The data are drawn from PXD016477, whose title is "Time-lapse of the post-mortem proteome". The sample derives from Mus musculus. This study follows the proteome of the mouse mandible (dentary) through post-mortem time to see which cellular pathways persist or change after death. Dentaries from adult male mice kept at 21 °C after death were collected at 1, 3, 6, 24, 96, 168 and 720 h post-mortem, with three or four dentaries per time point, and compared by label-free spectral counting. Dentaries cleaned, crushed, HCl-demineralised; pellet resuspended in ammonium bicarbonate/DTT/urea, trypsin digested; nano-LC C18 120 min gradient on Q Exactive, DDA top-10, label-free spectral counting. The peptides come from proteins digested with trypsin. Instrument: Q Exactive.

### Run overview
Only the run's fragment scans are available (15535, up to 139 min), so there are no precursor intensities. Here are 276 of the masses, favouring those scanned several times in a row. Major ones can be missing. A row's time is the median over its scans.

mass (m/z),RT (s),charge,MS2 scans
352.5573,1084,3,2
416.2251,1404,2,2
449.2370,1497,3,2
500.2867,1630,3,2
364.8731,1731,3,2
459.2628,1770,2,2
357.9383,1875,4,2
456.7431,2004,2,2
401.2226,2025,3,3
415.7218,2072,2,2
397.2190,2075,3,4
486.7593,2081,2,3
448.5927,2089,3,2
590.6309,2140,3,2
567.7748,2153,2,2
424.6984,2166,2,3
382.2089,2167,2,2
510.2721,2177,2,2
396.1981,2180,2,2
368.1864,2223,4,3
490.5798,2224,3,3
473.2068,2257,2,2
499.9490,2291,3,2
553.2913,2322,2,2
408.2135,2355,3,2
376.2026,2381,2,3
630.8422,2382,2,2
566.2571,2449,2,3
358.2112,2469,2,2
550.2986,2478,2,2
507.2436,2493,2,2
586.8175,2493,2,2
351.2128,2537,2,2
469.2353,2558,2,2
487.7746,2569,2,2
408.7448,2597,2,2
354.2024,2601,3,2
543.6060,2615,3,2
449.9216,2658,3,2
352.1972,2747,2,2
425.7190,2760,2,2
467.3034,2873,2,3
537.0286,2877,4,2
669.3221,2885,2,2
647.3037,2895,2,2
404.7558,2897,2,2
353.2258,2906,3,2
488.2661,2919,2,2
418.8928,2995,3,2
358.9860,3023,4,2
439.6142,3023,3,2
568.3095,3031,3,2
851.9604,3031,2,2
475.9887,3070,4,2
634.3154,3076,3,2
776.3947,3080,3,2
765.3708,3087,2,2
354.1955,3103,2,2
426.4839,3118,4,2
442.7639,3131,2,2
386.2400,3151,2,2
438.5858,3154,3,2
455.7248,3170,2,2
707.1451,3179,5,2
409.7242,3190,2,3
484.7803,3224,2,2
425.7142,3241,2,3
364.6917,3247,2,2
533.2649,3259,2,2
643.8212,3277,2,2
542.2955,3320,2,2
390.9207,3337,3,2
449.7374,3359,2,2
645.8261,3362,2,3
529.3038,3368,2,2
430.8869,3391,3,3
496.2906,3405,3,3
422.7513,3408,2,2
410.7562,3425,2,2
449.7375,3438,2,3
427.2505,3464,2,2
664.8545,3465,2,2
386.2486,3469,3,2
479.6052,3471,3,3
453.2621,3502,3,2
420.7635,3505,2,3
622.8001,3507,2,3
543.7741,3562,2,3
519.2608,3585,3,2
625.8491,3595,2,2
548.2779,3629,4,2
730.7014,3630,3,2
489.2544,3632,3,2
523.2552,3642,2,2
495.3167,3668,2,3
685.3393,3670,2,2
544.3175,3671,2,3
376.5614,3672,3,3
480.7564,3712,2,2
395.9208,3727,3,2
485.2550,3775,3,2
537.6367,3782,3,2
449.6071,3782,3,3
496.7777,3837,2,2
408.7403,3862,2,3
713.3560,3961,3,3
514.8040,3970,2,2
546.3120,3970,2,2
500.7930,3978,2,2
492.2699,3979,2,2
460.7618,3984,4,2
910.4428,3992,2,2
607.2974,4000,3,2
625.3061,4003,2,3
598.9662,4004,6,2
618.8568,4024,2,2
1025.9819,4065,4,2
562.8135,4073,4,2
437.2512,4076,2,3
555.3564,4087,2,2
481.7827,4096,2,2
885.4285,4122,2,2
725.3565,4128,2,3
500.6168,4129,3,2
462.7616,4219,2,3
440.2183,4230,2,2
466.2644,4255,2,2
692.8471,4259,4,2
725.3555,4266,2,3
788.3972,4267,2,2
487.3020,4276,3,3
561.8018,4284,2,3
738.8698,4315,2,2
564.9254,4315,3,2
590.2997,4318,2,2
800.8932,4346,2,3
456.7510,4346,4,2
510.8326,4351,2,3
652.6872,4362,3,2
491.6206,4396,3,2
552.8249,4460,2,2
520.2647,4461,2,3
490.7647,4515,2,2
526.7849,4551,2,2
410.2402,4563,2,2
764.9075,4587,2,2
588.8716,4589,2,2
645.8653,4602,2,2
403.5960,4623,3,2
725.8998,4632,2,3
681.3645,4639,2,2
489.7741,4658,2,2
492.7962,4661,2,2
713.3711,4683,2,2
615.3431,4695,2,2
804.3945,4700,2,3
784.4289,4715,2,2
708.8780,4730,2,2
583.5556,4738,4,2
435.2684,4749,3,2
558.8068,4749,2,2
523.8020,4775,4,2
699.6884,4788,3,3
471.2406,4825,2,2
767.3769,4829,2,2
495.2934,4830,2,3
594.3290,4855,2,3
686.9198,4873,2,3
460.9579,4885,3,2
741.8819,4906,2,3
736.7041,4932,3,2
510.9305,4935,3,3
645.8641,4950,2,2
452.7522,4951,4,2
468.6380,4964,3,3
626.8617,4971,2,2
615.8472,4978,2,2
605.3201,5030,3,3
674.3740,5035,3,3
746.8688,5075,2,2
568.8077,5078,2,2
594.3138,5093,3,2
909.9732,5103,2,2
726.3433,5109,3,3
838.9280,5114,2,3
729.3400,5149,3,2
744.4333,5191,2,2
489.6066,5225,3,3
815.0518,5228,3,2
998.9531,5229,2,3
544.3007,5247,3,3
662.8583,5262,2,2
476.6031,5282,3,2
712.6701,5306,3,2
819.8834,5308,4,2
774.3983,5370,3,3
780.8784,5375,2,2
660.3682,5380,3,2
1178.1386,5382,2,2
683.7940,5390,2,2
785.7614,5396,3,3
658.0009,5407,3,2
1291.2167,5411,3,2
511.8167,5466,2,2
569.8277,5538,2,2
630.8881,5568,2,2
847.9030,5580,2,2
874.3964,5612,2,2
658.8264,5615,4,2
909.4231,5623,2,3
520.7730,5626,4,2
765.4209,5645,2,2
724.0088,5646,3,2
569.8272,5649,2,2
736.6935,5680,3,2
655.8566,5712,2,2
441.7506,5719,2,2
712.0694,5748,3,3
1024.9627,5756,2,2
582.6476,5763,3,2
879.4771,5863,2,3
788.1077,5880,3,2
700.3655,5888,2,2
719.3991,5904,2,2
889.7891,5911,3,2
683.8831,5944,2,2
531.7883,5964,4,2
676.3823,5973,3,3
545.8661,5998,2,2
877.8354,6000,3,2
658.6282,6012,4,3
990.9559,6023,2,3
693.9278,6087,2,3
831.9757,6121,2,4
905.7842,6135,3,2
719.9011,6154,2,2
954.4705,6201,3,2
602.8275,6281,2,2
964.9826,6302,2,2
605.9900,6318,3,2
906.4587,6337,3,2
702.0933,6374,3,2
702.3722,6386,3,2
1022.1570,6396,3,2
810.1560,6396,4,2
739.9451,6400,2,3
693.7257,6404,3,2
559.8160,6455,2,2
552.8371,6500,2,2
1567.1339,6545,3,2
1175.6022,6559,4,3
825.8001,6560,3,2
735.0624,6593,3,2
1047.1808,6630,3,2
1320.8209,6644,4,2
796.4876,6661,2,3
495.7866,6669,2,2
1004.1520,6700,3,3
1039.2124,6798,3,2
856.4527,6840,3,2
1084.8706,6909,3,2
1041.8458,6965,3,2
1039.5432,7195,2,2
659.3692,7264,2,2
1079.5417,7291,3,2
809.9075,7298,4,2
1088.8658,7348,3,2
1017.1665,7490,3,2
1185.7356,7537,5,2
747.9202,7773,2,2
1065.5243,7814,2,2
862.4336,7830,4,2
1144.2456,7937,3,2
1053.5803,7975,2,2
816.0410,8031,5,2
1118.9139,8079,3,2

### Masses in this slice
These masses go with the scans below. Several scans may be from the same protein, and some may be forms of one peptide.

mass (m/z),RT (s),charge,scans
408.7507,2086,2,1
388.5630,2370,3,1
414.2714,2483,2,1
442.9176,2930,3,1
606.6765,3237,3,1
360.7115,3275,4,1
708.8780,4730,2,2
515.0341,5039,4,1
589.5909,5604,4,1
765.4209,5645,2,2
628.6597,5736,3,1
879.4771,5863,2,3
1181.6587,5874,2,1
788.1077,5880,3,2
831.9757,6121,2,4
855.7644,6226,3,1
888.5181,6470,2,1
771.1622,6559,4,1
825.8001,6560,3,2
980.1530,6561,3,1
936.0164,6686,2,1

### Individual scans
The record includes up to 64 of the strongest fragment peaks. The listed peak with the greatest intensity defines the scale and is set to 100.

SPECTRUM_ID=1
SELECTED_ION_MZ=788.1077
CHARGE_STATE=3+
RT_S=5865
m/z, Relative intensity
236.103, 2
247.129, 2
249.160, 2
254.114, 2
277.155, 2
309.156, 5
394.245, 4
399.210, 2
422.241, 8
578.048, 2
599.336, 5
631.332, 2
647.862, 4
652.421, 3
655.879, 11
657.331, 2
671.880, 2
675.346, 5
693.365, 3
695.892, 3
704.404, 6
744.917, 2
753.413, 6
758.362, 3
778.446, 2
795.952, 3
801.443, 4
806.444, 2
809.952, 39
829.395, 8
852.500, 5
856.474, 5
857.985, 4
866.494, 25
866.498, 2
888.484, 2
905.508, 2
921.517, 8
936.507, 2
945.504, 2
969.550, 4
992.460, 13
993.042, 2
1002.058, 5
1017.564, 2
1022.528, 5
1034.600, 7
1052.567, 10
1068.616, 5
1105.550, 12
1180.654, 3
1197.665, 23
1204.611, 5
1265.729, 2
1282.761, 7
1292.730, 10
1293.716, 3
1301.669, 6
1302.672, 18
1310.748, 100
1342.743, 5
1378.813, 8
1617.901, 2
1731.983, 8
Interpreted peaks:
* 1310.748 = b11
* 809.952 = b14^2
* 866.494 = b15^2
* 1197.665 = b10
* 655.879 = b11^2
* 1292.730 = b11-H2O
* 1052.567 = y10
* 422.241 = internal IPPN
* 1731.983 = b15
* 1282.761 = a11
* 704.404 = b12^2
* 1068.616 = b9
* 1002.058 = b18^2
* 856.474 = b7
* 309.156 = internal PPN
* 599.336 = b10^2
* 969.550 = b8
* 857.985 = b15-NH3^2
* 801.443 = b14-NH3^2
* 695.892 = b12-NH3^2
* 1293.716 = b11-NH3
* 631.332 = y6
* 993.042 = b18-H2O^2
* 249.160 = a2
* 277.155 = b2
* 247.129 = y2
Match: LYISKNHLVEIPPNLPSSLVE
Confidence: almost certain
Protein: Biglycan (Bgn, P28653)

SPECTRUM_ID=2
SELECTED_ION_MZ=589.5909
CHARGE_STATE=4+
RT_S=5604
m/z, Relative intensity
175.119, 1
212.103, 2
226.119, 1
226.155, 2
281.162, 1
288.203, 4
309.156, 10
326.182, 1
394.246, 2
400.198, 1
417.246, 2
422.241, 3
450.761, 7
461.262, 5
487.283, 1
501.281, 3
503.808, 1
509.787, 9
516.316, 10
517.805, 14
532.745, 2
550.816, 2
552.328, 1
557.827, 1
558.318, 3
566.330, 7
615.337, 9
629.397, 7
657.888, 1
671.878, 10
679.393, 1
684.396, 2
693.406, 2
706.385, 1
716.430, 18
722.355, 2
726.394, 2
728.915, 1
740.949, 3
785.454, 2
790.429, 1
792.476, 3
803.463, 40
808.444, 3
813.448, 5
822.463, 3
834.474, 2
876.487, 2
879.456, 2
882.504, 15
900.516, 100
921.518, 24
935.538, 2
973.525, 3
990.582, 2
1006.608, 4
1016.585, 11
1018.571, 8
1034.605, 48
Interpreted peaks:
* 900.516 = y8
* 1034.605 = b9
* 803.463 = y7
* 921.518 = b8
* 716.430 = y6
* 882.504 = y8-H2O
* 517.805 = b9^2
* 1016.585 = b9-H2O
* 671.878 = b12^2
* 309.156 = internal PPN
* 516.316 = y4
* 629.397 = y5
* 450.761 = y8^2
* 566.330 = b10^2
* 461.262 = b8^2
* 288.203 = y2
* 1006.608 = a9
* 792.476 = b7
* 422.241 = internal IPPN
* 417.246 = y3
* 785.454 = y7-H2O
* 693.406 = b6
* 212.103 = internal PN
* 175.119 = y1
Match: ISKNHLVEIPPNLPSSLVELR
Confidence: almost certain
Protein: Biglycan (Bgn, P28653)

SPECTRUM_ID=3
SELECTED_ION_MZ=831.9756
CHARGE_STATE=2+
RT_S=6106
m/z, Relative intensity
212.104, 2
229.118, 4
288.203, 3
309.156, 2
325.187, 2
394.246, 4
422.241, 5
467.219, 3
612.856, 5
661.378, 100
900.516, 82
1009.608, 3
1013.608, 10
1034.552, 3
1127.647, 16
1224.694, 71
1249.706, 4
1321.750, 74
Relative to scan 2, the neutral mass is about 692.40 Da lighter. Recurring here: scan 2's y2 and y8. Moved by the same mass: that scan's b8 to 229.118 (b2 here).
Interpreted peaks:
* 661.378 = y12^2
* 900.516 = y8
* 1321.750 = y12
* 1224.694 = y11
* 1127.647 = y10
* 1013.608 = y9
* 612.856 = y11^2
* 422.241 = internal IPPN
* 229.118 = b2
* 288.203 = y2
* 1034.552 = b10
* 309.156 = internal PPN
* 325.187 = internal PNL
* 212.104 = internal PN
Match: VEIPPNLPSSLVELR
Confidence: almost certain
Protein: Biglycan (Bgn, P28653)

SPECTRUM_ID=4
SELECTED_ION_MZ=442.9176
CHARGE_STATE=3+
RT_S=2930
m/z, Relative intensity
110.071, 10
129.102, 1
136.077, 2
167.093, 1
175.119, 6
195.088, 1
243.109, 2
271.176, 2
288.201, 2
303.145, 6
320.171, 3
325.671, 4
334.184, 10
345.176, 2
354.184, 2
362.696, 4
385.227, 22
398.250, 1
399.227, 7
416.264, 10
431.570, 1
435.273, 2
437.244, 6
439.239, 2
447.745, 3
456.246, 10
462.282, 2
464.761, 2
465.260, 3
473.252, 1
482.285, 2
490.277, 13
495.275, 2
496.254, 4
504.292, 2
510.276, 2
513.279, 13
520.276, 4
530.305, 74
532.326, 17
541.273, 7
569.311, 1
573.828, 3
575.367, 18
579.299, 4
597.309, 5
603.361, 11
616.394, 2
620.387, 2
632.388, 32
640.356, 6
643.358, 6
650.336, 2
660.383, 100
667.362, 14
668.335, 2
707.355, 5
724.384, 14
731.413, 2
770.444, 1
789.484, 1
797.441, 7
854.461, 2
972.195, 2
Interpreted peaks:
* 660.383 = b6
* 530.305 = y4
* 632.388 = a6
* 575.367 = a5
* 724.384 = y6
* 667.362 = y5
* 513.279 = y4-NH3
* 490.277 = b4
* 603.361 = b5
* 416.264 = y3
* 110.071 = imm H
* 456.246 = b8^2
* 334.184 = y5^2
* 399.227 = b7^2
* 797.441 = b7
* 643.358 = b6-NH3
* 303.145 = b2-NH3
* 437.244 = precursor-NH3^3
* 175.119 = y1
* 707.355 = y6-NH3
* 520.276 = b9^2
* 362.696 = y6^2
* 325.671 = y5-NH3^2
* 320.171 = b2
* 447.745 = y8^2
* 573.828 = y10-NH3^2
* 243.109 = internal NQ
* 288.201 = y2
* 462.282 = a4
* 504.292 = y9^2
* 136.077 = imm Y
* 354.184 = y6-NH3^2
* 439.239 = y8-NH3^2
* 271.176 = y2-NH3
* 650.336 = y5-NH3
* 473.252 = b4-NH3
* 167.093 = internal GH-CO
* 398.250 = y3-H2O
* 195.088 = internal GH
Match: YRLGLGHNQIR
Confidence: almost certain
Protein: Biglycan (Bgn, P28653)

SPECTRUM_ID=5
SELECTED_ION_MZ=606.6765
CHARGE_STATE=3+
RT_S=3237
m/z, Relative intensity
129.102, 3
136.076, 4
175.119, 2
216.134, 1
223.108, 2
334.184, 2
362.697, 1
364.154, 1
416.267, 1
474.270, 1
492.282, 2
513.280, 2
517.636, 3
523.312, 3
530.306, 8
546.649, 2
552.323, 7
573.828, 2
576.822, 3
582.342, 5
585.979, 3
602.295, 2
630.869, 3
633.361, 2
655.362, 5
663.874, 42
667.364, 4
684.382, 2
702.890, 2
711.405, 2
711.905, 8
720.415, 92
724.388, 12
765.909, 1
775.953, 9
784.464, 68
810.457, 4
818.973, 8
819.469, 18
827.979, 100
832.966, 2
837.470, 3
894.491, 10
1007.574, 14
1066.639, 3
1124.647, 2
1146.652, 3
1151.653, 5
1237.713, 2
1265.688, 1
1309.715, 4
Against scan 4, this peptide measures about 491.28 Da heavier. The peaks in common include that scan's y1, y3, y4, y5, y5^2, y6 and y6^2. Shifted by that mass, divided by the ion's charge: scan 4's b6 to 1151.653 (b10 here), b9^2 to 765.909 (b13^2 here).
Interpreted peaks:
* 827.979 = y14^2
* 720.415 = y12^2
* 784.464 = y13^2
* 663.874 = y11^2
* 819.469 = y14-NH3^2
* 1007.574 = y9
* 724.388 = y6
* 894.491 = y8
* 775.953 = y13-NH3^2
* 530.306 = y4
* 818.973 = y14-H2O^2
* 711.905 = y12-NH3^2
* 552.323 = y14^3
* 1151.653 = b10
* 655.362 = y11-NH3^2
* 582.342 = y10^2
* 667.364 = y5
* 136.076 = imm Y
* 1309.715 = y11-NH3
* 837.470 = y7
* 523.312 = y13^3
* 1146.652 = y10-NH3
* 223.108 = a2
* 492.282 = b4
* 334.184 = y5^2
* 175.119 = y1
* 513.280 = y4-NH3
* 573.828 = y10-NH3^2
* 216.134 = internal SK
* 416.267 = y3
* 362.697 = y6^2
* 474.270 = b4-H2O
* 765.909 = b13^2
Match: YSKLYRLGLGHNQIR
Confidence: almost certain
Protein: Biglycan (Bgn, P28653)

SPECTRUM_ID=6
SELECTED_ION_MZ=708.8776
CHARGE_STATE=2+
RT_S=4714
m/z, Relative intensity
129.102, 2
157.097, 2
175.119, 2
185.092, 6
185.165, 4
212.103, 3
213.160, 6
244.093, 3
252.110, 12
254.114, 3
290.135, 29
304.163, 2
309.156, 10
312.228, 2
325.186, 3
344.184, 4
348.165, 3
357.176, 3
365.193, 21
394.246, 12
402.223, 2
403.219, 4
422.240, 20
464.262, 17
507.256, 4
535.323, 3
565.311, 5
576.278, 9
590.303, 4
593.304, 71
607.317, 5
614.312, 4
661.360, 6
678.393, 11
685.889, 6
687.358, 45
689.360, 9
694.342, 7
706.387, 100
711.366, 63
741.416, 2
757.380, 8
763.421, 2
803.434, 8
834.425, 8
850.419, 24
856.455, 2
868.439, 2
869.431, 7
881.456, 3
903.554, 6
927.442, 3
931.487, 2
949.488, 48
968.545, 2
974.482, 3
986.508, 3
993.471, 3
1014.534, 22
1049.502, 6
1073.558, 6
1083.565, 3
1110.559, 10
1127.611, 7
Interpreted peaks:
* 706.387 = b6
* 593.304 = b5
* 711.366 = y7
* 290.135 = y3
* 1014.534 = b9
* 365.193 = b3
* 422.240 = internal IPPN
* 464.262 = b4
* 252.110 = b2
* 678.393 = a6
* 309.156 = internal PPN
* 576.278 = b5-NH3
* 689.360 = b6-NH3
* 803.434 = b7
* 1127.611 = b10
* 694.342 = y7-NH3
* 185.092 = internal PS
* 213.160 = internal LV
* 565.311 = a5
* 403.219 = y4
* 185.165 = internal LV-CO
* 614.312 = y6
* 325.186 = internal PNL
* 212.103 = internal PN
* 348.165 = b3-NH3
* 157.097 = internal PS-CO
* 402.223 = b7^2
Match: NHLVEIPPNLPSS
Confidence: almost certain
Protein: Biglycan (Bgn, P28653)

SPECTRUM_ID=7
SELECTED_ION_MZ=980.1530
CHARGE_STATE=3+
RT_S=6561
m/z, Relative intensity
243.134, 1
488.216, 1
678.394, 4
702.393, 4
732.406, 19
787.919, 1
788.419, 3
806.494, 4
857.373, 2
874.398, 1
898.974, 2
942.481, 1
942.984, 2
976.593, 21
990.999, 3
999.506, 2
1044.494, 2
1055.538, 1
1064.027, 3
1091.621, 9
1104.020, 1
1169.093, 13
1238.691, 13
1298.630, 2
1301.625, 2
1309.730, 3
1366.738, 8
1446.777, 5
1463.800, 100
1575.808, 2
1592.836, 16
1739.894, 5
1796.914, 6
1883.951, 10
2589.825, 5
Interpreted peaks:
* 1463.800 = y13
* 976.593 = y8
* 732.406 = y13^2
* 1592.836 = y14
* 1169.093 = y21^2
* 1238.691 = y10
* 1883.951 = y17
* 1091.621 = y9
* 1366.738 = y12
* 1796.914 = y16
* 1446.777 = y13-NH3
* 1739.894 = y15
* 806.494 = y6
* 678.394 = y5
* 1309.730 = y11
* 788.419 = y14-NH3^2
* 1064.027 = y19^2
* 990.999 = y18-NH3^2
* 1575.808 = y14-NH3
* 999.506 = y18^2
* 942.984 = y17^2 13C
* 898.974 = y16^2
* 488.216 = b5
* 787.919 = y14-H2O^2
* 243.134 = b2
* 942.481 = y17^2
Match: IEMGGNPLENSGFEPGAFDGLKLNYLR
Confidence: almost certain
Protein: Biglycan (Bgn, P28653)

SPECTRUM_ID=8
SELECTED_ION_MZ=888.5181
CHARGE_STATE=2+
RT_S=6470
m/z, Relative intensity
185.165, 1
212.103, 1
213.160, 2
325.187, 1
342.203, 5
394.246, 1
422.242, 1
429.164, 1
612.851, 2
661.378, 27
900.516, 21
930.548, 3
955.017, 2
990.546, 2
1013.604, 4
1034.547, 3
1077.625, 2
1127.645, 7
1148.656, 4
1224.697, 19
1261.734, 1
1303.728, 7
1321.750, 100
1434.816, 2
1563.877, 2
Relative to scan 3, this peptide measures about 113.09 Da heavier. Recurring here: that scan's y8, y9, y10, y11, y11^2, y12 and y12^2. Shifted by that mass: scan 3's b2 to 342.203 (b3 here).
Interpreted peaks:
* 1321.750 = y12
* 661.378 = y12^2
* 900.516 = y8
* 1224.697 = y11
* 1303.728 = y12-H2O
* 1127.645 = y10
* 342.203 = b3
* 1013.604 = y9
* 213.160 = b2
* 612.851 = y11^2
* 1563.877 = y14
* 422.242 = internal IPPN
* 185.165 = a2
* 325.187 = internal PNL
* 212.103 = internal PN
Match: LVEIPPNLPSSLVELR
Confidence: highly likely
Protein: Biglycan (Bgn, P28653)

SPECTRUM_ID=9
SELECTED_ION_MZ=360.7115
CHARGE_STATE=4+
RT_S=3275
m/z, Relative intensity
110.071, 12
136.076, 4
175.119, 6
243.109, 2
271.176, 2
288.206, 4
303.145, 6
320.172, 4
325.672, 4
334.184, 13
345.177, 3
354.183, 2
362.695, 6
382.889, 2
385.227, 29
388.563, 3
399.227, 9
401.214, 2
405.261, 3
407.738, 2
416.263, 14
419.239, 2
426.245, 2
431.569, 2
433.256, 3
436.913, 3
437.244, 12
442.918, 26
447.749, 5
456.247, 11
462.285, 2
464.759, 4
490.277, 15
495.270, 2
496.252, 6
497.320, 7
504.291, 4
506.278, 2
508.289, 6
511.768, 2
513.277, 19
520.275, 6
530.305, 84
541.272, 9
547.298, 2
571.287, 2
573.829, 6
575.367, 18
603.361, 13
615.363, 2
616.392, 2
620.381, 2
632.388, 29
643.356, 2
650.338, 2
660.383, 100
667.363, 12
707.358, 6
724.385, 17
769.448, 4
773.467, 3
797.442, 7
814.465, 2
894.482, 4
Compared with scan 4, this peptide measures about 113.09 Da heavier. Shared peaks include scan 4's y3, y4, y5, y5^2, y6, y6^2, y8^2 and y9^2. Shifted by that mass: scan 4's b2 to 433.256 (b3 here), b4 to 603.361 (b5 here), b6 to 773.467 (b7 here).
Interpreted peaks:
* 530.305 = y4
* 442.918 = y11^3
* 513.277 = y4-NH3
* 575.367 = a5
* 724.385 = y6
* 490.277 = internal YRLG
* 416.263 = y3
* 603.361 = b5
* 334.184 = y5^2
* 110.071 = imm H
* 667.363 = y5
* 362.695 = y6^2
* 175.119 = y1
* 707.358 = y6-NH3
* 573.829 = y10-NH3^2
* 447.749 = y8^2
* 288.206 = y2
* 325.672 = y5-NH3^2
* 320.172 = internal YR
* 136.076 = imm Y
* 504.291 = y9^2
* 405.261 = a3
* 773.467 = b7
* 433.256 = b3
* 388.563 = y10^3
* 243.109 = internal NQ
* 650.338 = y5-NH3
* 419.239 = y7^2
* 354.183 = y6-NH3^2
* 271.176 = y2-NH3
Match: LYRLGLGHNQIR
Confidence: almost certain
Protein: Biglycan (Bgn, P28653)

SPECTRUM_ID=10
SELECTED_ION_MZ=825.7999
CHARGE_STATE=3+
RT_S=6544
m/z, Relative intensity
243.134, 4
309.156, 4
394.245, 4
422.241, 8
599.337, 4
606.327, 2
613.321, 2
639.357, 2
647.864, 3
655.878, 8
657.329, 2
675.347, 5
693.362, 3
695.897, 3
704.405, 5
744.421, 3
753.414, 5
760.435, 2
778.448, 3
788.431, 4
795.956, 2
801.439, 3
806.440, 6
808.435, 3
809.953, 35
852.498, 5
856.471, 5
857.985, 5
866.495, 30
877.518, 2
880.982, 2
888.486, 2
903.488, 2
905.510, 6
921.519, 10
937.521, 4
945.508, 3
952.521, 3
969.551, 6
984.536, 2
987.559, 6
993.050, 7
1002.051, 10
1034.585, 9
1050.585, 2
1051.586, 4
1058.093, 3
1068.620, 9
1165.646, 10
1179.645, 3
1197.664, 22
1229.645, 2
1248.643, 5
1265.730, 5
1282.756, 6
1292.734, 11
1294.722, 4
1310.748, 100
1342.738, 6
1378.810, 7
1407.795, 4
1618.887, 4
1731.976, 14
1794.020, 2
Relative to scan 1, the neutral mass is about 113.08 Da heavier. The peaks in common include scan 1's b10^2, b11, b11^2, b12^2, b14^2, b15, b15^2 and b18^2. Shifted by that mass: scan 1's y6 to 744.421 (y7 here), y10 to 1165.646 (y11 here).
Interpreted peaks:
* 1310.748 = b11
* 809.953 = b14^2
* 866.495 = b15^2
* 1197.664 = b10
* 1731.976 = b15
* 1292.734 = b11-H2O
* 1165.646 = y11
* 1002.051 = b18^2
* 1034.585 = y19-H2O^2
* 1068.620 = b9
* 655.878 = b11^2
* 422.241 = internal IPPN
* 993.050 = b18-H2O^2
* 1282.756 = a11
* 969.551 = b8
* 856.471 = b7
* 857.985 = b15-NH3^2
* 704.405 = b12^2
* 1407.795 = b12
* 243.134 = y2-H2O
* 1051.586 = b9-NH3
* 309.156 = internal PPN
* 1618.887 = b14
* 599.337 = b10^2
* 1179.645 = b10-H2O
* 744.421 = y7
* 801.439 = b14-NH3^2
* 695.897 = b12-NH3^2
* 952.521 = b8-NH3
* 606.327 = internal PPNLPS
* 1050.585 = y10-H2O
* 613.321 = internal PSSLVE
Match: LYISKNHLVEIPPNLPSSLVEL
Confidence: highly likely
Protein: Biglycan (Bgn, P28653)

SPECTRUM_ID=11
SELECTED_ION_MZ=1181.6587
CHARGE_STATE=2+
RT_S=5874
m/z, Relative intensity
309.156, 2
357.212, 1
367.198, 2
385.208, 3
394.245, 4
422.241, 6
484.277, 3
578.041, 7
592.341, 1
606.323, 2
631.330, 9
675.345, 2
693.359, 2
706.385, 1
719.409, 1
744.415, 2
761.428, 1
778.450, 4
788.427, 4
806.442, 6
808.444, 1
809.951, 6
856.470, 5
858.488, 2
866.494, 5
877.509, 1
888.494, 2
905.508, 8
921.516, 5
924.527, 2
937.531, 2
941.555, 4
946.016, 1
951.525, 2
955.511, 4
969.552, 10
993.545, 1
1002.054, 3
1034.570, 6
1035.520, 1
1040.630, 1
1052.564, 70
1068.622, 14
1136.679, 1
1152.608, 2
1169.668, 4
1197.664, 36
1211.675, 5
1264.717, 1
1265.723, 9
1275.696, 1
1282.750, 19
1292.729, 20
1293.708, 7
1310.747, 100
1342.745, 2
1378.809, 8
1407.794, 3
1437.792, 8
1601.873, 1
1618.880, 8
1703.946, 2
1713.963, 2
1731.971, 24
The same neutral mass as scan 1, in a different charge state and at about the same time. Shared peaks include scan 1's b10, b11, b14^2, b15, b15^2, b18^2, y6 and y10.
Interpreted peaks:
* 1310.747 = b11
* 1052.564 = y10
* 1197.664 = b10
* 1731.971 = b15
* 1292.729 = b11-H2O
* 1282.750 = a11
* 1068.622 = b9
* 969.552 = b8
* 631.330 = y6
* 422.241 = internal IPPN
* 809.951 = b14^2
* 856.470 = b7
* 866.494 = b15^2
* 955.511 = y9
* 1169.668 = a10
* 941.555 = a8
* 484.277 = internal PSSLV
* 1002.054 = b18^2
* 385.208 = internal LPSS
* 1407.794 = b12
* 606.323 = internal PPNLPS
* 309.156 = internal PPN
* 744.415 = y7
* 1713.963 = b15-H2O
* 993.545 = b18-NH3^2
* 719.409 = b6
* 1040.630 = a9
* 1601.873 = b14-NH3
Match: LYISKNHLVEIPPNLPSSLVE
Confidence: almost certain
Protein: Biglycan (Bgn, P28653)

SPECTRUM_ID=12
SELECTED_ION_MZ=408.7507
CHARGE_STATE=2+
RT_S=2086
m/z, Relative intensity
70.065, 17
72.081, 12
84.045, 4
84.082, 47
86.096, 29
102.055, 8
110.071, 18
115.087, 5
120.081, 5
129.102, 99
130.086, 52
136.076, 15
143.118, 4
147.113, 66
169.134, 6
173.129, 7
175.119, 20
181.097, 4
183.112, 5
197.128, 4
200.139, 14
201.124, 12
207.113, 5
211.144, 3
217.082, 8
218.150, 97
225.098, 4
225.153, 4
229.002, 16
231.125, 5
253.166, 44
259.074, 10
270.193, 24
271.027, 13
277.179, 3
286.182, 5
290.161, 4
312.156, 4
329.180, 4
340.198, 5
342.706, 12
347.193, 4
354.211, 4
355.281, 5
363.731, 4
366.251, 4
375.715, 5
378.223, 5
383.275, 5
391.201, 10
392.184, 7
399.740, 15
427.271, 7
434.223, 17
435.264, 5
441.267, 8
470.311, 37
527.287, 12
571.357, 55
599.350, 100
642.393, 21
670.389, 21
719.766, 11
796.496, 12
Interpreted peaks:
* 599.350 = b5
* 129.102 = y1-H2O
* 218.150 = y2
* 147.113 = y1
* 571.357 = a5
* 130.086 = y1-NH3
* 84.082 = imm K-NH3
* 253.166 = b2-NH3
* 470.311 = b4
* 86.096 = imm L/I
* 270.193 = b2
* 642.393 = a6
* 670.389 = b6
* 434.223 = y4
* 399.740 = precursor-H2O^2
* 200.139 = y2-H2O
* 201.124 = y2-NH3
* 102.055 = imm E
* 217.082 = internal SE
* 355.281 = a3
* 383.275 = b3
* 366.251 = b3-NH3
* 329.180 = y3-H2O
* 84.045 = imm E-H2O
* 347.193 = y3
Match: LRISEAK
Confidence: almost certain
Protein: Biglycan (Bgn, P28653)

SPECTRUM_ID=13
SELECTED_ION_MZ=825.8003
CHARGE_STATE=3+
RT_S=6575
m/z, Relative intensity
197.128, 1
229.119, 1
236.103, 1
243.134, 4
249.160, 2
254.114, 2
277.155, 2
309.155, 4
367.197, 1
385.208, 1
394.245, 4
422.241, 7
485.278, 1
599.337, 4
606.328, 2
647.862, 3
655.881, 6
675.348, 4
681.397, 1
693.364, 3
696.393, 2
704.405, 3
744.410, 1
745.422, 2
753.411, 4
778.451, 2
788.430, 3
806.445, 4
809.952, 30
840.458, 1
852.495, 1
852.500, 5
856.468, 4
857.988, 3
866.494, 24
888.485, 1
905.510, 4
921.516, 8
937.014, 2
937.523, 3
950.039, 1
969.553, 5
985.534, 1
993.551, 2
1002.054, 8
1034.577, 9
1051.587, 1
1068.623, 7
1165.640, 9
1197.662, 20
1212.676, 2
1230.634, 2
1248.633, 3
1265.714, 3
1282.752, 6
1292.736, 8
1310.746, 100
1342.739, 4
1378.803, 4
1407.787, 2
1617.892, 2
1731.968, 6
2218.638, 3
The same precursor as scan 10. Shared peaks include that scan's b12, b12^2, b14^2, b15, b15^2, b18^2, y7 and y11.
Interpreted peaks:
* 1310.746 = b11
* 809.952 = b14^2
* 866.494 = b15^2
* 1197.662 = b10
* 1034.577 = y19-H2O^2
* 1165.640 = y11
* 1292.736 = b11-H2O
* 1002.054 = b18^2
* 422.241 = internal IPPN
* 1068.623 = b9
* 1282.752 = a11
* 655.881 = b11^2
* 1731.968 = b15
* 969.553 = b8
* 599.337 = b10^2
* 856.468 = b7
* 243.134 = y2-H2O
* 309.155 = internal PPN
* 857.988 = b15-NH3^2
* 704.405 = b12^2
* 993.551 = b18-NH3^2
* 277.155 = b2
* 249.160 = a2
* 606.328 = internal PPNLPS
* 1407.787 = b12
* 485.278 = b8^2
* 1051.587 = b9-NH3
* 744.410 = y7
* 385.208 = internal LPSS
* 229.119 = internal VE
Match: LYISKNHLVEIPPNLPSSLVEL
Confidence: highly likely
Protein: Biglycan (Bgn, P28653)

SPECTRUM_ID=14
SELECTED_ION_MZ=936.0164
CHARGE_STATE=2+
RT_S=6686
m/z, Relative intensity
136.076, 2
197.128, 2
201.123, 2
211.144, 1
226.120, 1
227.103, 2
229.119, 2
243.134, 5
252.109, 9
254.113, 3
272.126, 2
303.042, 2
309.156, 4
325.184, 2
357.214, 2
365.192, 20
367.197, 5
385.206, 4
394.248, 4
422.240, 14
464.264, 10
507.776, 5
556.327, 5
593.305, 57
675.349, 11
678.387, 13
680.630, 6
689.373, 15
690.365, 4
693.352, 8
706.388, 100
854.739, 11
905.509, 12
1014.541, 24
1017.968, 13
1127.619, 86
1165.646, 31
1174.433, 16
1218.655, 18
Against scan 6, this peptide measures about 454.28 Da heavier. Shared peaks include that scan's b2, b3, b4, b5, b6, b9 and b10. Moved by the same mass: scan 6's y7 to 1165.646 (y11 here).
Interpreted peaks:
* 706.388 = b6
* 1127.619 = b10
* 593.305 = b5
* 1165.646 = y11
* 1014.541 = b9
* 365.192 = b3
* 689.373 = b6-NH3
* 422.240 = internal IPPN
* 464.264 = b4
* 252.109 = b2
* 243.134 = y2-H2O
* 507.776 = b9^2
* 309.156 = internal PPN
* 385.206 = internal LPSS
* 254.113 = internal PSS-H2O
* 229.119 = internal VE
* 201.123 = internal SL
* 272.126 = internal PSS
* 211.144 = internal IP
Match: NHLVEIPPNLPSSLVEL
Confidence: highly likely
Protein: Biglycan (Bgn, P28653)

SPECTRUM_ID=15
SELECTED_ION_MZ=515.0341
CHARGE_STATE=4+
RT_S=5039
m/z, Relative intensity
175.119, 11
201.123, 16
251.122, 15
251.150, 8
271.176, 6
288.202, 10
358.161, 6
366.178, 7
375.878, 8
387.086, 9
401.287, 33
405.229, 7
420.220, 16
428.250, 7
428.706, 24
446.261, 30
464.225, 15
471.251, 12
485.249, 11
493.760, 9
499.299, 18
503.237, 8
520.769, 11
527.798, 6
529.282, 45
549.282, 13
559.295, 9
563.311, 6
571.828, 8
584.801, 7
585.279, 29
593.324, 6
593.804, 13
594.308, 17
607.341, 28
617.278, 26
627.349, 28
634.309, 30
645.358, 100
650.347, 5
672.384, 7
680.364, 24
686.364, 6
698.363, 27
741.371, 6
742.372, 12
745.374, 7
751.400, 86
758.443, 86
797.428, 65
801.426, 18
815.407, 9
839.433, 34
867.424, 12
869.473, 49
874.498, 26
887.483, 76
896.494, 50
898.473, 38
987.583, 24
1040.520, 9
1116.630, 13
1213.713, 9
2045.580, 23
Interpreted peaks:
* 645.358 = y5
* 758.443 = y6
* 887.483 = y7
* 869.473 = y7-H2O
* 529.282 = b9^2
* 401.287 = y3
* 627.349 = y5-H2O
* 698.363 = b12-NH3^2
* 617.278 = b5
* 520.769 = b9-NH3^2
* 485.249 = b8-NH3^2
* 175.119 = y1
* 288.202 = y2
* 493.760 = b8^2
* 1040.520 = b9-NH3
* 503.237 = b4
* 251.150 = b2
* 366.178 = b3
* 745.374 = b6
* 358.161 = internal LED
* 527.798 = y9-NH3^2
* 271.176 = y2-NH3
* 650.347 = b11^2
Match: HLDHNKIQAIELEDLLR
Confidence: almost certain
Protein: Biglycan (Bgn, P28653)

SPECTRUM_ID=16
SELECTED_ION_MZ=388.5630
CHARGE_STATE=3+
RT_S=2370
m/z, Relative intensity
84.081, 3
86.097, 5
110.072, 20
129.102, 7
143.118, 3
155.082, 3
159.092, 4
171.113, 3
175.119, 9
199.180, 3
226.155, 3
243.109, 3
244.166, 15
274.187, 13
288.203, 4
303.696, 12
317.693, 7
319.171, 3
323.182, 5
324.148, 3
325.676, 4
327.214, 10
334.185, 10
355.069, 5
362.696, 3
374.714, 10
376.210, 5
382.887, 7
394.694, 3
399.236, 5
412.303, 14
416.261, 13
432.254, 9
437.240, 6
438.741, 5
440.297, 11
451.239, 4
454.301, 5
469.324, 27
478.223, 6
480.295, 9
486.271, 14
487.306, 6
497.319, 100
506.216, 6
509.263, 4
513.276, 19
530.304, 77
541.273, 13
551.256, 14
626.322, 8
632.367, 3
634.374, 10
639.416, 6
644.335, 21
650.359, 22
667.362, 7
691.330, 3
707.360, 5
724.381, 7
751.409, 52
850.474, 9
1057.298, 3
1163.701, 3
Relative to scan 4, the neutral mass is about 163.06 Da lighter. Recurring here: scan 4's y1, y2, y3, y4, y5, y5^2, y6 and y6^2. Moved by the same mass, divided by the ion's charge: that scan's b4 to 327.214 (b3 here), b5 to 440.297 (b4 here), b6 to 497.319 (b5 here), b7 to 634.374 (b6 here), b7^2 to 317.693 (b6^2 here).
Interpreted peaks:
* 497.319 = b5
* 530.304 = y4
* 469.324 = a5
* 110.072 = imm H
* 513.276 = y4-NH3
* 412.303 = a4
* 416.261 = y3
* 440.297 = b4
* 334.185 = y5^2
* 374.714 = b7^2
* 327.214 = b3
* 634.374 = b6
* 480.295 = b5-NH3
* 175.119 = y1
* 667.362 = y5
* 382.887 = precursor-NH3^3
* 317.693 = b6^2
* 724.381 = y6
* 707.360 = y6-NH3
* 86.097 = imm L/I
* 438.741 = b8^2
* 399.236 = y3-NH3
* 288.203 = y2
* 143.118 = internal LG-CO
* 362.696 = y6^2
* 243.109 = internal NQ
* 171.113 = internal LG
Match: RLGLGHNQIR
Confidence: almost certain
Protein: Biglycan (Bgn, P28653)

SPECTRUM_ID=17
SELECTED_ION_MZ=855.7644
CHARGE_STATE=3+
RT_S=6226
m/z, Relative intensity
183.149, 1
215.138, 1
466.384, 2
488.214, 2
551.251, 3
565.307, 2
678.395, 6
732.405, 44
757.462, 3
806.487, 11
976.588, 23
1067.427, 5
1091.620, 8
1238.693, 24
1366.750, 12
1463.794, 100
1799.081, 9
Against scan 7, the neutral mass is about 373.17 Da lighter. Recurring here: that scan's y5, y6, y8, y9, y10, y12, y13 and y13^2.
Interpreted peaks:
* 1463.794 = y13
* 732.405 = y13^2
* 1238.693 = y10
* 976.588 = y8
* 1366.750 = y12
* 806.487 = y6
* 1091.620 = y9
* 678.395 = y5
* 551.251 = b6-NH3
* 488.214 = internal PGAFD
* 565.307 = y4
Match: GGNPLENSGFEPGAFDGLKLNYLR
Confidence: highly likely
Protein: Biglycan (Bgn, P28653)

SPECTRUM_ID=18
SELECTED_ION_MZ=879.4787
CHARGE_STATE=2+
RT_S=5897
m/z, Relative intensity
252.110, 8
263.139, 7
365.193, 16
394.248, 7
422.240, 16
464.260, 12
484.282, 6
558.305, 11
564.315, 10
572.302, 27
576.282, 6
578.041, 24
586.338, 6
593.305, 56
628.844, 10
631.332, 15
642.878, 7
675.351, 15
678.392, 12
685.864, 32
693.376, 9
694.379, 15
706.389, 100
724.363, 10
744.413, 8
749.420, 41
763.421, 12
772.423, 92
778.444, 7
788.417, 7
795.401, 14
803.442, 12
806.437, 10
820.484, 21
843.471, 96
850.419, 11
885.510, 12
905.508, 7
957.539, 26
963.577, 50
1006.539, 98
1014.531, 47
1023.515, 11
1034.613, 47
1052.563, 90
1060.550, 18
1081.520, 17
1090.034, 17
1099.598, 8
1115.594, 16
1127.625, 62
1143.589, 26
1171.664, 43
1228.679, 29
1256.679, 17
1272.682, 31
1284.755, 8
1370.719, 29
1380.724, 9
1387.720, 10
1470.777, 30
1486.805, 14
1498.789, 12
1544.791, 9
Relative to scan 14, the neutral mass is about 113.08 Da lighter. Shared peaks include scan 14's b2, b3, b4, b5, b6, b9 and b10. Shifted by that mass: scan 14's y11 to 1052.563 (y10 here).
Interpreted peaks:
* 706.389 = b6
* 1052.563 = y10
* 1127.625 = b10
* 593.305 = b5
* 1014.531 = b9
* 422.240 = internal IPPN
* 365.193 = b3
* 631.332 = y6
* 678.392 = a6
* 464.260 = b4
* 803.442 = b7
* 564.315 = b10^2
* 1380.724 = b13-H2O
* 252.110 = b2
* 744.413 = y7
* 576.282 = b5-NH3
Match: NHLVEIPPNLPSSLVE
Confidence: almost certain
Protein: Biglycan (Bgn, P28653)

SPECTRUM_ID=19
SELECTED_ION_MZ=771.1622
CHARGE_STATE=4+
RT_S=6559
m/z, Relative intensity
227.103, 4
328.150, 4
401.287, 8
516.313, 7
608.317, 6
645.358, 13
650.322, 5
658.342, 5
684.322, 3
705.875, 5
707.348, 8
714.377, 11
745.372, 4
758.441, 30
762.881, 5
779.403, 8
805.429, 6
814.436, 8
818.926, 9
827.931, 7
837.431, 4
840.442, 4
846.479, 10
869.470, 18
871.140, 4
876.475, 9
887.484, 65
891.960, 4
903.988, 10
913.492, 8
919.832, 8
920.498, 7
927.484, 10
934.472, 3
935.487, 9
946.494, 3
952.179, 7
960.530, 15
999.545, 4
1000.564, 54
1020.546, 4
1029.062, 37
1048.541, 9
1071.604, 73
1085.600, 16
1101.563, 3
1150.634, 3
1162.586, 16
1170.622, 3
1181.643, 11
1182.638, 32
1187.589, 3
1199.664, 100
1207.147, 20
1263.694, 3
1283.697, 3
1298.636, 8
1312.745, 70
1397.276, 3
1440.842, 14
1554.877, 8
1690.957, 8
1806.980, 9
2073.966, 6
Against scan 15, the neutral mass is about 1024.51 Da heavier. The peaks in common include scan 15's y3, y5, y6 and y7.
Interpreted peaks:
* 1199.664 = y10
* 1071.604 = y9
* 1312.745 = y11
* 887.484 = y7
* 1000.564 = y8
* 1029.062 = y17^2
* 1182.638 = y10-NH3
* 758.441 = y6
* 1207.147 = y20^2
* 869.470 = y7-H2O
* 1162.586 = b10
* 1085.600 = y18^2
* 960.530 = y16^2
* 1440.842 = y12
* 645.358 = y5
* 1181.643 = y10-H2O
* 846.479 = y14^2
* 903.988 = y15^2
* 1806.980 = y15
* 876.475 = y22^3
* 1554.877 = y13
* 401.287 = y3
* 516.313 = y4
* 227.103 = internal PE
* 328.150 = internal PET
* 1020.546 = y17-NH3^2
* 684.322 = internal PETLNE
* 1263.694 = y21^2
Match: DLPETLNELHLDHNKIQAIELEDLLR
Confidence: almost certain
Protein: Biglycan (Bgn, P28653)

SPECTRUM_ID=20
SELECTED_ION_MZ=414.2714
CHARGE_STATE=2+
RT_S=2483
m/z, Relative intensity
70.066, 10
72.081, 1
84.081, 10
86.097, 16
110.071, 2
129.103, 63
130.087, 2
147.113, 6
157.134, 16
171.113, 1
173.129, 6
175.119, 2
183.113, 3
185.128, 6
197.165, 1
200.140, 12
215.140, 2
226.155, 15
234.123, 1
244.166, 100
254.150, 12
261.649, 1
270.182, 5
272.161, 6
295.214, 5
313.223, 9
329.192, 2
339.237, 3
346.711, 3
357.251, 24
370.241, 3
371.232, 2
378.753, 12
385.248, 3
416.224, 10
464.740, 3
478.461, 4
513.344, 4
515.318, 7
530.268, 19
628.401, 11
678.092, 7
Interpreted peaks:
* 244.166 = y2
* 129.103 = y1-H2O
* 357.251 = y3
* 86.097 = imm L/I
* 226.155 = y2-H2O
* 254.150 = internal LTG-H2O
* 200.140 = b2
* 378.753 = y7^2
* 628.401 = y6
* 84.081 = imm K-NH3
* 70.066 = imm P
* 313.223 = b3
* 515.318 = y5
* 272.161 = internal LTG
* 147.113 = y1
* 295.214 = b3-H2O
* 183.113 = b2-NH3
* 370.241 = y7-NH3^2
* 385.248 = internal LTGI
* 339.237 = y3-H2O
* 215.140 = internal LT
* 130.087 = y1-NH3
* 171.113 = internal GI
Match: AKLTGIPK
Confidence: almost certain
Protein: Biglycan (Bgn, P28653)

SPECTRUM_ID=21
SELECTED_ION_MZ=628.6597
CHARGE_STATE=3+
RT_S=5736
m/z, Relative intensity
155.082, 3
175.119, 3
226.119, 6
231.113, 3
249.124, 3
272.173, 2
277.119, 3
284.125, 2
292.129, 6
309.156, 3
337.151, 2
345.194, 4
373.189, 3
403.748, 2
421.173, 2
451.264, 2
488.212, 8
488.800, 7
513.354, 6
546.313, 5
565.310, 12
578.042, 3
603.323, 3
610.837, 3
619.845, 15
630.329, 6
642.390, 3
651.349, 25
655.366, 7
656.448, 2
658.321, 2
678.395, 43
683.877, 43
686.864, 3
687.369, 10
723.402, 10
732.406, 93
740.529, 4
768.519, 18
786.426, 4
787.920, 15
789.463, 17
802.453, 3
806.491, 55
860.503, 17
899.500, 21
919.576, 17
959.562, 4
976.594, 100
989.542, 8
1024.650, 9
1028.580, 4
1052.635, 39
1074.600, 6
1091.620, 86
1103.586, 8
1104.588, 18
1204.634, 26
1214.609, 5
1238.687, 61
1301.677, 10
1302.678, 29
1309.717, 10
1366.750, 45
Compared with scan 17, this peptide measures about 681.31 Da lighter. Recurring here: that scan's y4, y5, y6, y8, y9, y10, y12 and y13^2.
Interpreted peaks:
* 976.594 = y8
* 732.406 = y13^2
* 1091.620 = y9
* 1238.687 = y10
* 806.491 = y6
* 1366.750 = y12
* 683.877 = y12^2
* 678.395 = y5
* 919.576 = y7
* 789.463 = y6-NH3
* 787.920 = y14-H2O^2
* 619.845 = y10^2
* 565.310 = y4
* 1309.717 = y11
* 723.402 = y13-H2O^2
* 488.212 = internal PGAFD
* 488.800 = y8^2
* 655.366 = y11^2
* 292.129 = b3
* 1074.600 = y9-NH3
* 226.119 = internal PGA
* 546.313 = y9^2
* 959.562 = y8-NH3
* 175.119 = y1
* 277.119 = internal FE
* 249.124 = internal FE-CO
* 155.082 = internal PG
* 610.837 = y10-H2O^2
* 373.189 = internal PGAF
* 284.125 = internal EPG
* 403.748 = y6^2
* 451.264 = y3
* 421.173 = b4
Match: SGFEPGAFDGLKLNYLR
Confidence: almost certain
Protein: Biglycan (Bgn, P28653)

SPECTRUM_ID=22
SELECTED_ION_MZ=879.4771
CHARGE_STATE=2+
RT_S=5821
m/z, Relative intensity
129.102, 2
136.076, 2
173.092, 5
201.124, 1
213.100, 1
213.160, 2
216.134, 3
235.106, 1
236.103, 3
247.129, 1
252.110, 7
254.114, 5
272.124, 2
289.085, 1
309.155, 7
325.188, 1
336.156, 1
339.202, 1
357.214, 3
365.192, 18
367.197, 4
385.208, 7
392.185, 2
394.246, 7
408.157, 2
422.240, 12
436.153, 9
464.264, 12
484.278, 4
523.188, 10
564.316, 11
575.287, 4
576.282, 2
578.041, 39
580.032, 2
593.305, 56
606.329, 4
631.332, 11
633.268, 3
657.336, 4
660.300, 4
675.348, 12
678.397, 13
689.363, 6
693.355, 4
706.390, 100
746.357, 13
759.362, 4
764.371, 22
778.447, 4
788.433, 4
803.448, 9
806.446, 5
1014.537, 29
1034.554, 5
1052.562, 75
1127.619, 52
Same precursor as scan 18. Recurring here: scan 18's b5, b6, b7, b9, b10, b10^2, y6 and y10.
Interpreted peaks:
* 706.390 = b6
* 1052.562 = y10
* 593.305 = b5
* 1127.619 = b10
* 1014.537 = b9
* 365.192 = b3
* 678.397 = a6
* 422.240 = internal IPPN
* 464.264 = b4
* 631.332 = y6
* 564.316 = b10^2
* 803.448 = b7
* 252.110 = b2
* 309.155 = internal PPN
* 385.208 = internal LPSS
* 689.363 = b6-NH3
* 1034.554 = y10-H2O
* 254.114 = internal PSS-H2O
* 606.329 = internal PPNLPS
* 484.278 = internal PSSLV
* 576.282 = b5-NH3
* 213.160 = internal LV
* 272.124 = internal PSS
* 247.129 = y2
* 325.188 = internal PNL
* 201.124 = internal SL
Match: NHLVEIPPNLPSSLVE
Confidence: almost certain
Protein: Biglycan (Bgn, P28653)

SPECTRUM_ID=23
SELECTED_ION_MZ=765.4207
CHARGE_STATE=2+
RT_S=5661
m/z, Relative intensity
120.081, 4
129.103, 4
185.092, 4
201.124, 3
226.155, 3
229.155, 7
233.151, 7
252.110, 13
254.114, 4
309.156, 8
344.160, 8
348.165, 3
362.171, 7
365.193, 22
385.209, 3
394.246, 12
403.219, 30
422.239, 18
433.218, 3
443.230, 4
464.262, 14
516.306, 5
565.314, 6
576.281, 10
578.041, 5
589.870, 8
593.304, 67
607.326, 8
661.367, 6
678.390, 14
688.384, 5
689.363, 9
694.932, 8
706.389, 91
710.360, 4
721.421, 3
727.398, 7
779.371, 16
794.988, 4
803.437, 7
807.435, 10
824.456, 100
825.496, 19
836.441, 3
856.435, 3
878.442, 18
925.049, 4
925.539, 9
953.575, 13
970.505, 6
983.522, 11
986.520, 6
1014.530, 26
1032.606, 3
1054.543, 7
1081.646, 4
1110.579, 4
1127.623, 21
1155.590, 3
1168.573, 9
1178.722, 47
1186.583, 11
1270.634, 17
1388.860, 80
Relative to scan 6, this peptide measures about 113.09 Da heavier. The peaks in common include that scan's b2, b3, b4, b5, b6, b7, b9 and b10. Moved by the same mass: that scan's y3 to 403.219 (y4 here), y4 to 516.306 (y5 here), y6 to 727.398 (y7 here), y7 to 824.456 (y8 here).
Interpreted peaks:
* 824.456 = y8
* 706.389 = b6
* 593.304 = b5
* 403.219 = y4
* 1014.530 = b9
* 365.193 = b3
* 1127.623 = b10
* 422.239 = internal IPPN
* 678.390 = a6
* 464.262 = b4
* 252.110 = b2
* 576.281 = b5-NH3
* 689.363 = b6-NH3
* 309.156 = internal PPN
* 803.437 = b7
* 727.398 = y7
* 565.314 = a5
* 688.384 = b6-H2O
* 516.306 = y5
* 185.092 = internal PS
* 348.165 = b3-NH3
* 201.124 = y2-H2O
* 385.209 = y4-H2O
Match: NHLVEIPPNLPSSL
Confidence: almost certain
Protein: Biglycan (Bgn, P28653)

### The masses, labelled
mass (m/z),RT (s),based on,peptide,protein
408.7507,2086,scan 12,LRISEAK,Bgn
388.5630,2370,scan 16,RLGLGHNQIR,Bgn
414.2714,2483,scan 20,AKLTGIPK,Bgn
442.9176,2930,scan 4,YRLGLGHNQIR,Bgn
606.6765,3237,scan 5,YSKLYRLGLGHNQIR,Bgn
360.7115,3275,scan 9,LYRLGLGHNQIR,Bgn
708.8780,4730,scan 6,NHLVEIPPNLPSS,Bgn
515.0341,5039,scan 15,HLDHNKIQAIELEDLLR,Bgn
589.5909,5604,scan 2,ISKNHLVEIPPNLPSSLVELR,Bgn
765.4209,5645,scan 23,NHLVEIPPNLPSSL,Bgn
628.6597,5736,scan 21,SGFEPGAFDGLKLNYLR,Bgn
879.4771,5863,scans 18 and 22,NHLVEIPPNLPSSLVE,Bgn
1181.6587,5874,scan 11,LYISKNHLVEIPPNLPSSLVE,Bgn
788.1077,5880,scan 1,LYISKNHLVEIPPNLPSSLVE,Bgn
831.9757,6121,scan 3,VEIPPNLPSSLVELR,Bgn
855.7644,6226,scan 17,GGNPLENSGFEPGAFDGLKLNYLR,Bgn
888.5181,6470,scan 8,LVEIPPNLPSSLVELR,Bgn
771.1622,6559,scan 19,DLPETLNELHLDHNKIQAIELEDLLR,Bgn
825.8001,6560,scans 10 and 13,LYISKNHLVEIPPNLPSSLVEL,Bgn
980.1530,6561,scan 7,IEMGGNPLENSGFEPGAFDGLKLNYLR,Bgn
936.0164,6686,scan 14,NHLVEIPPNLPSSLVEL,Bgn

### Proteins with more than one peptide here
- Scans 1, 2, 3, 4, 5, 6, 7, 8, 9, 10, 11, 12, 13, 14, 15, 16, 17, 18, 19, 20, 21, 22 and 23: 20 peptides of Biglycan (Bgn, P28653). These scans cover residues 144-166 and 189-267 of its 369 residues.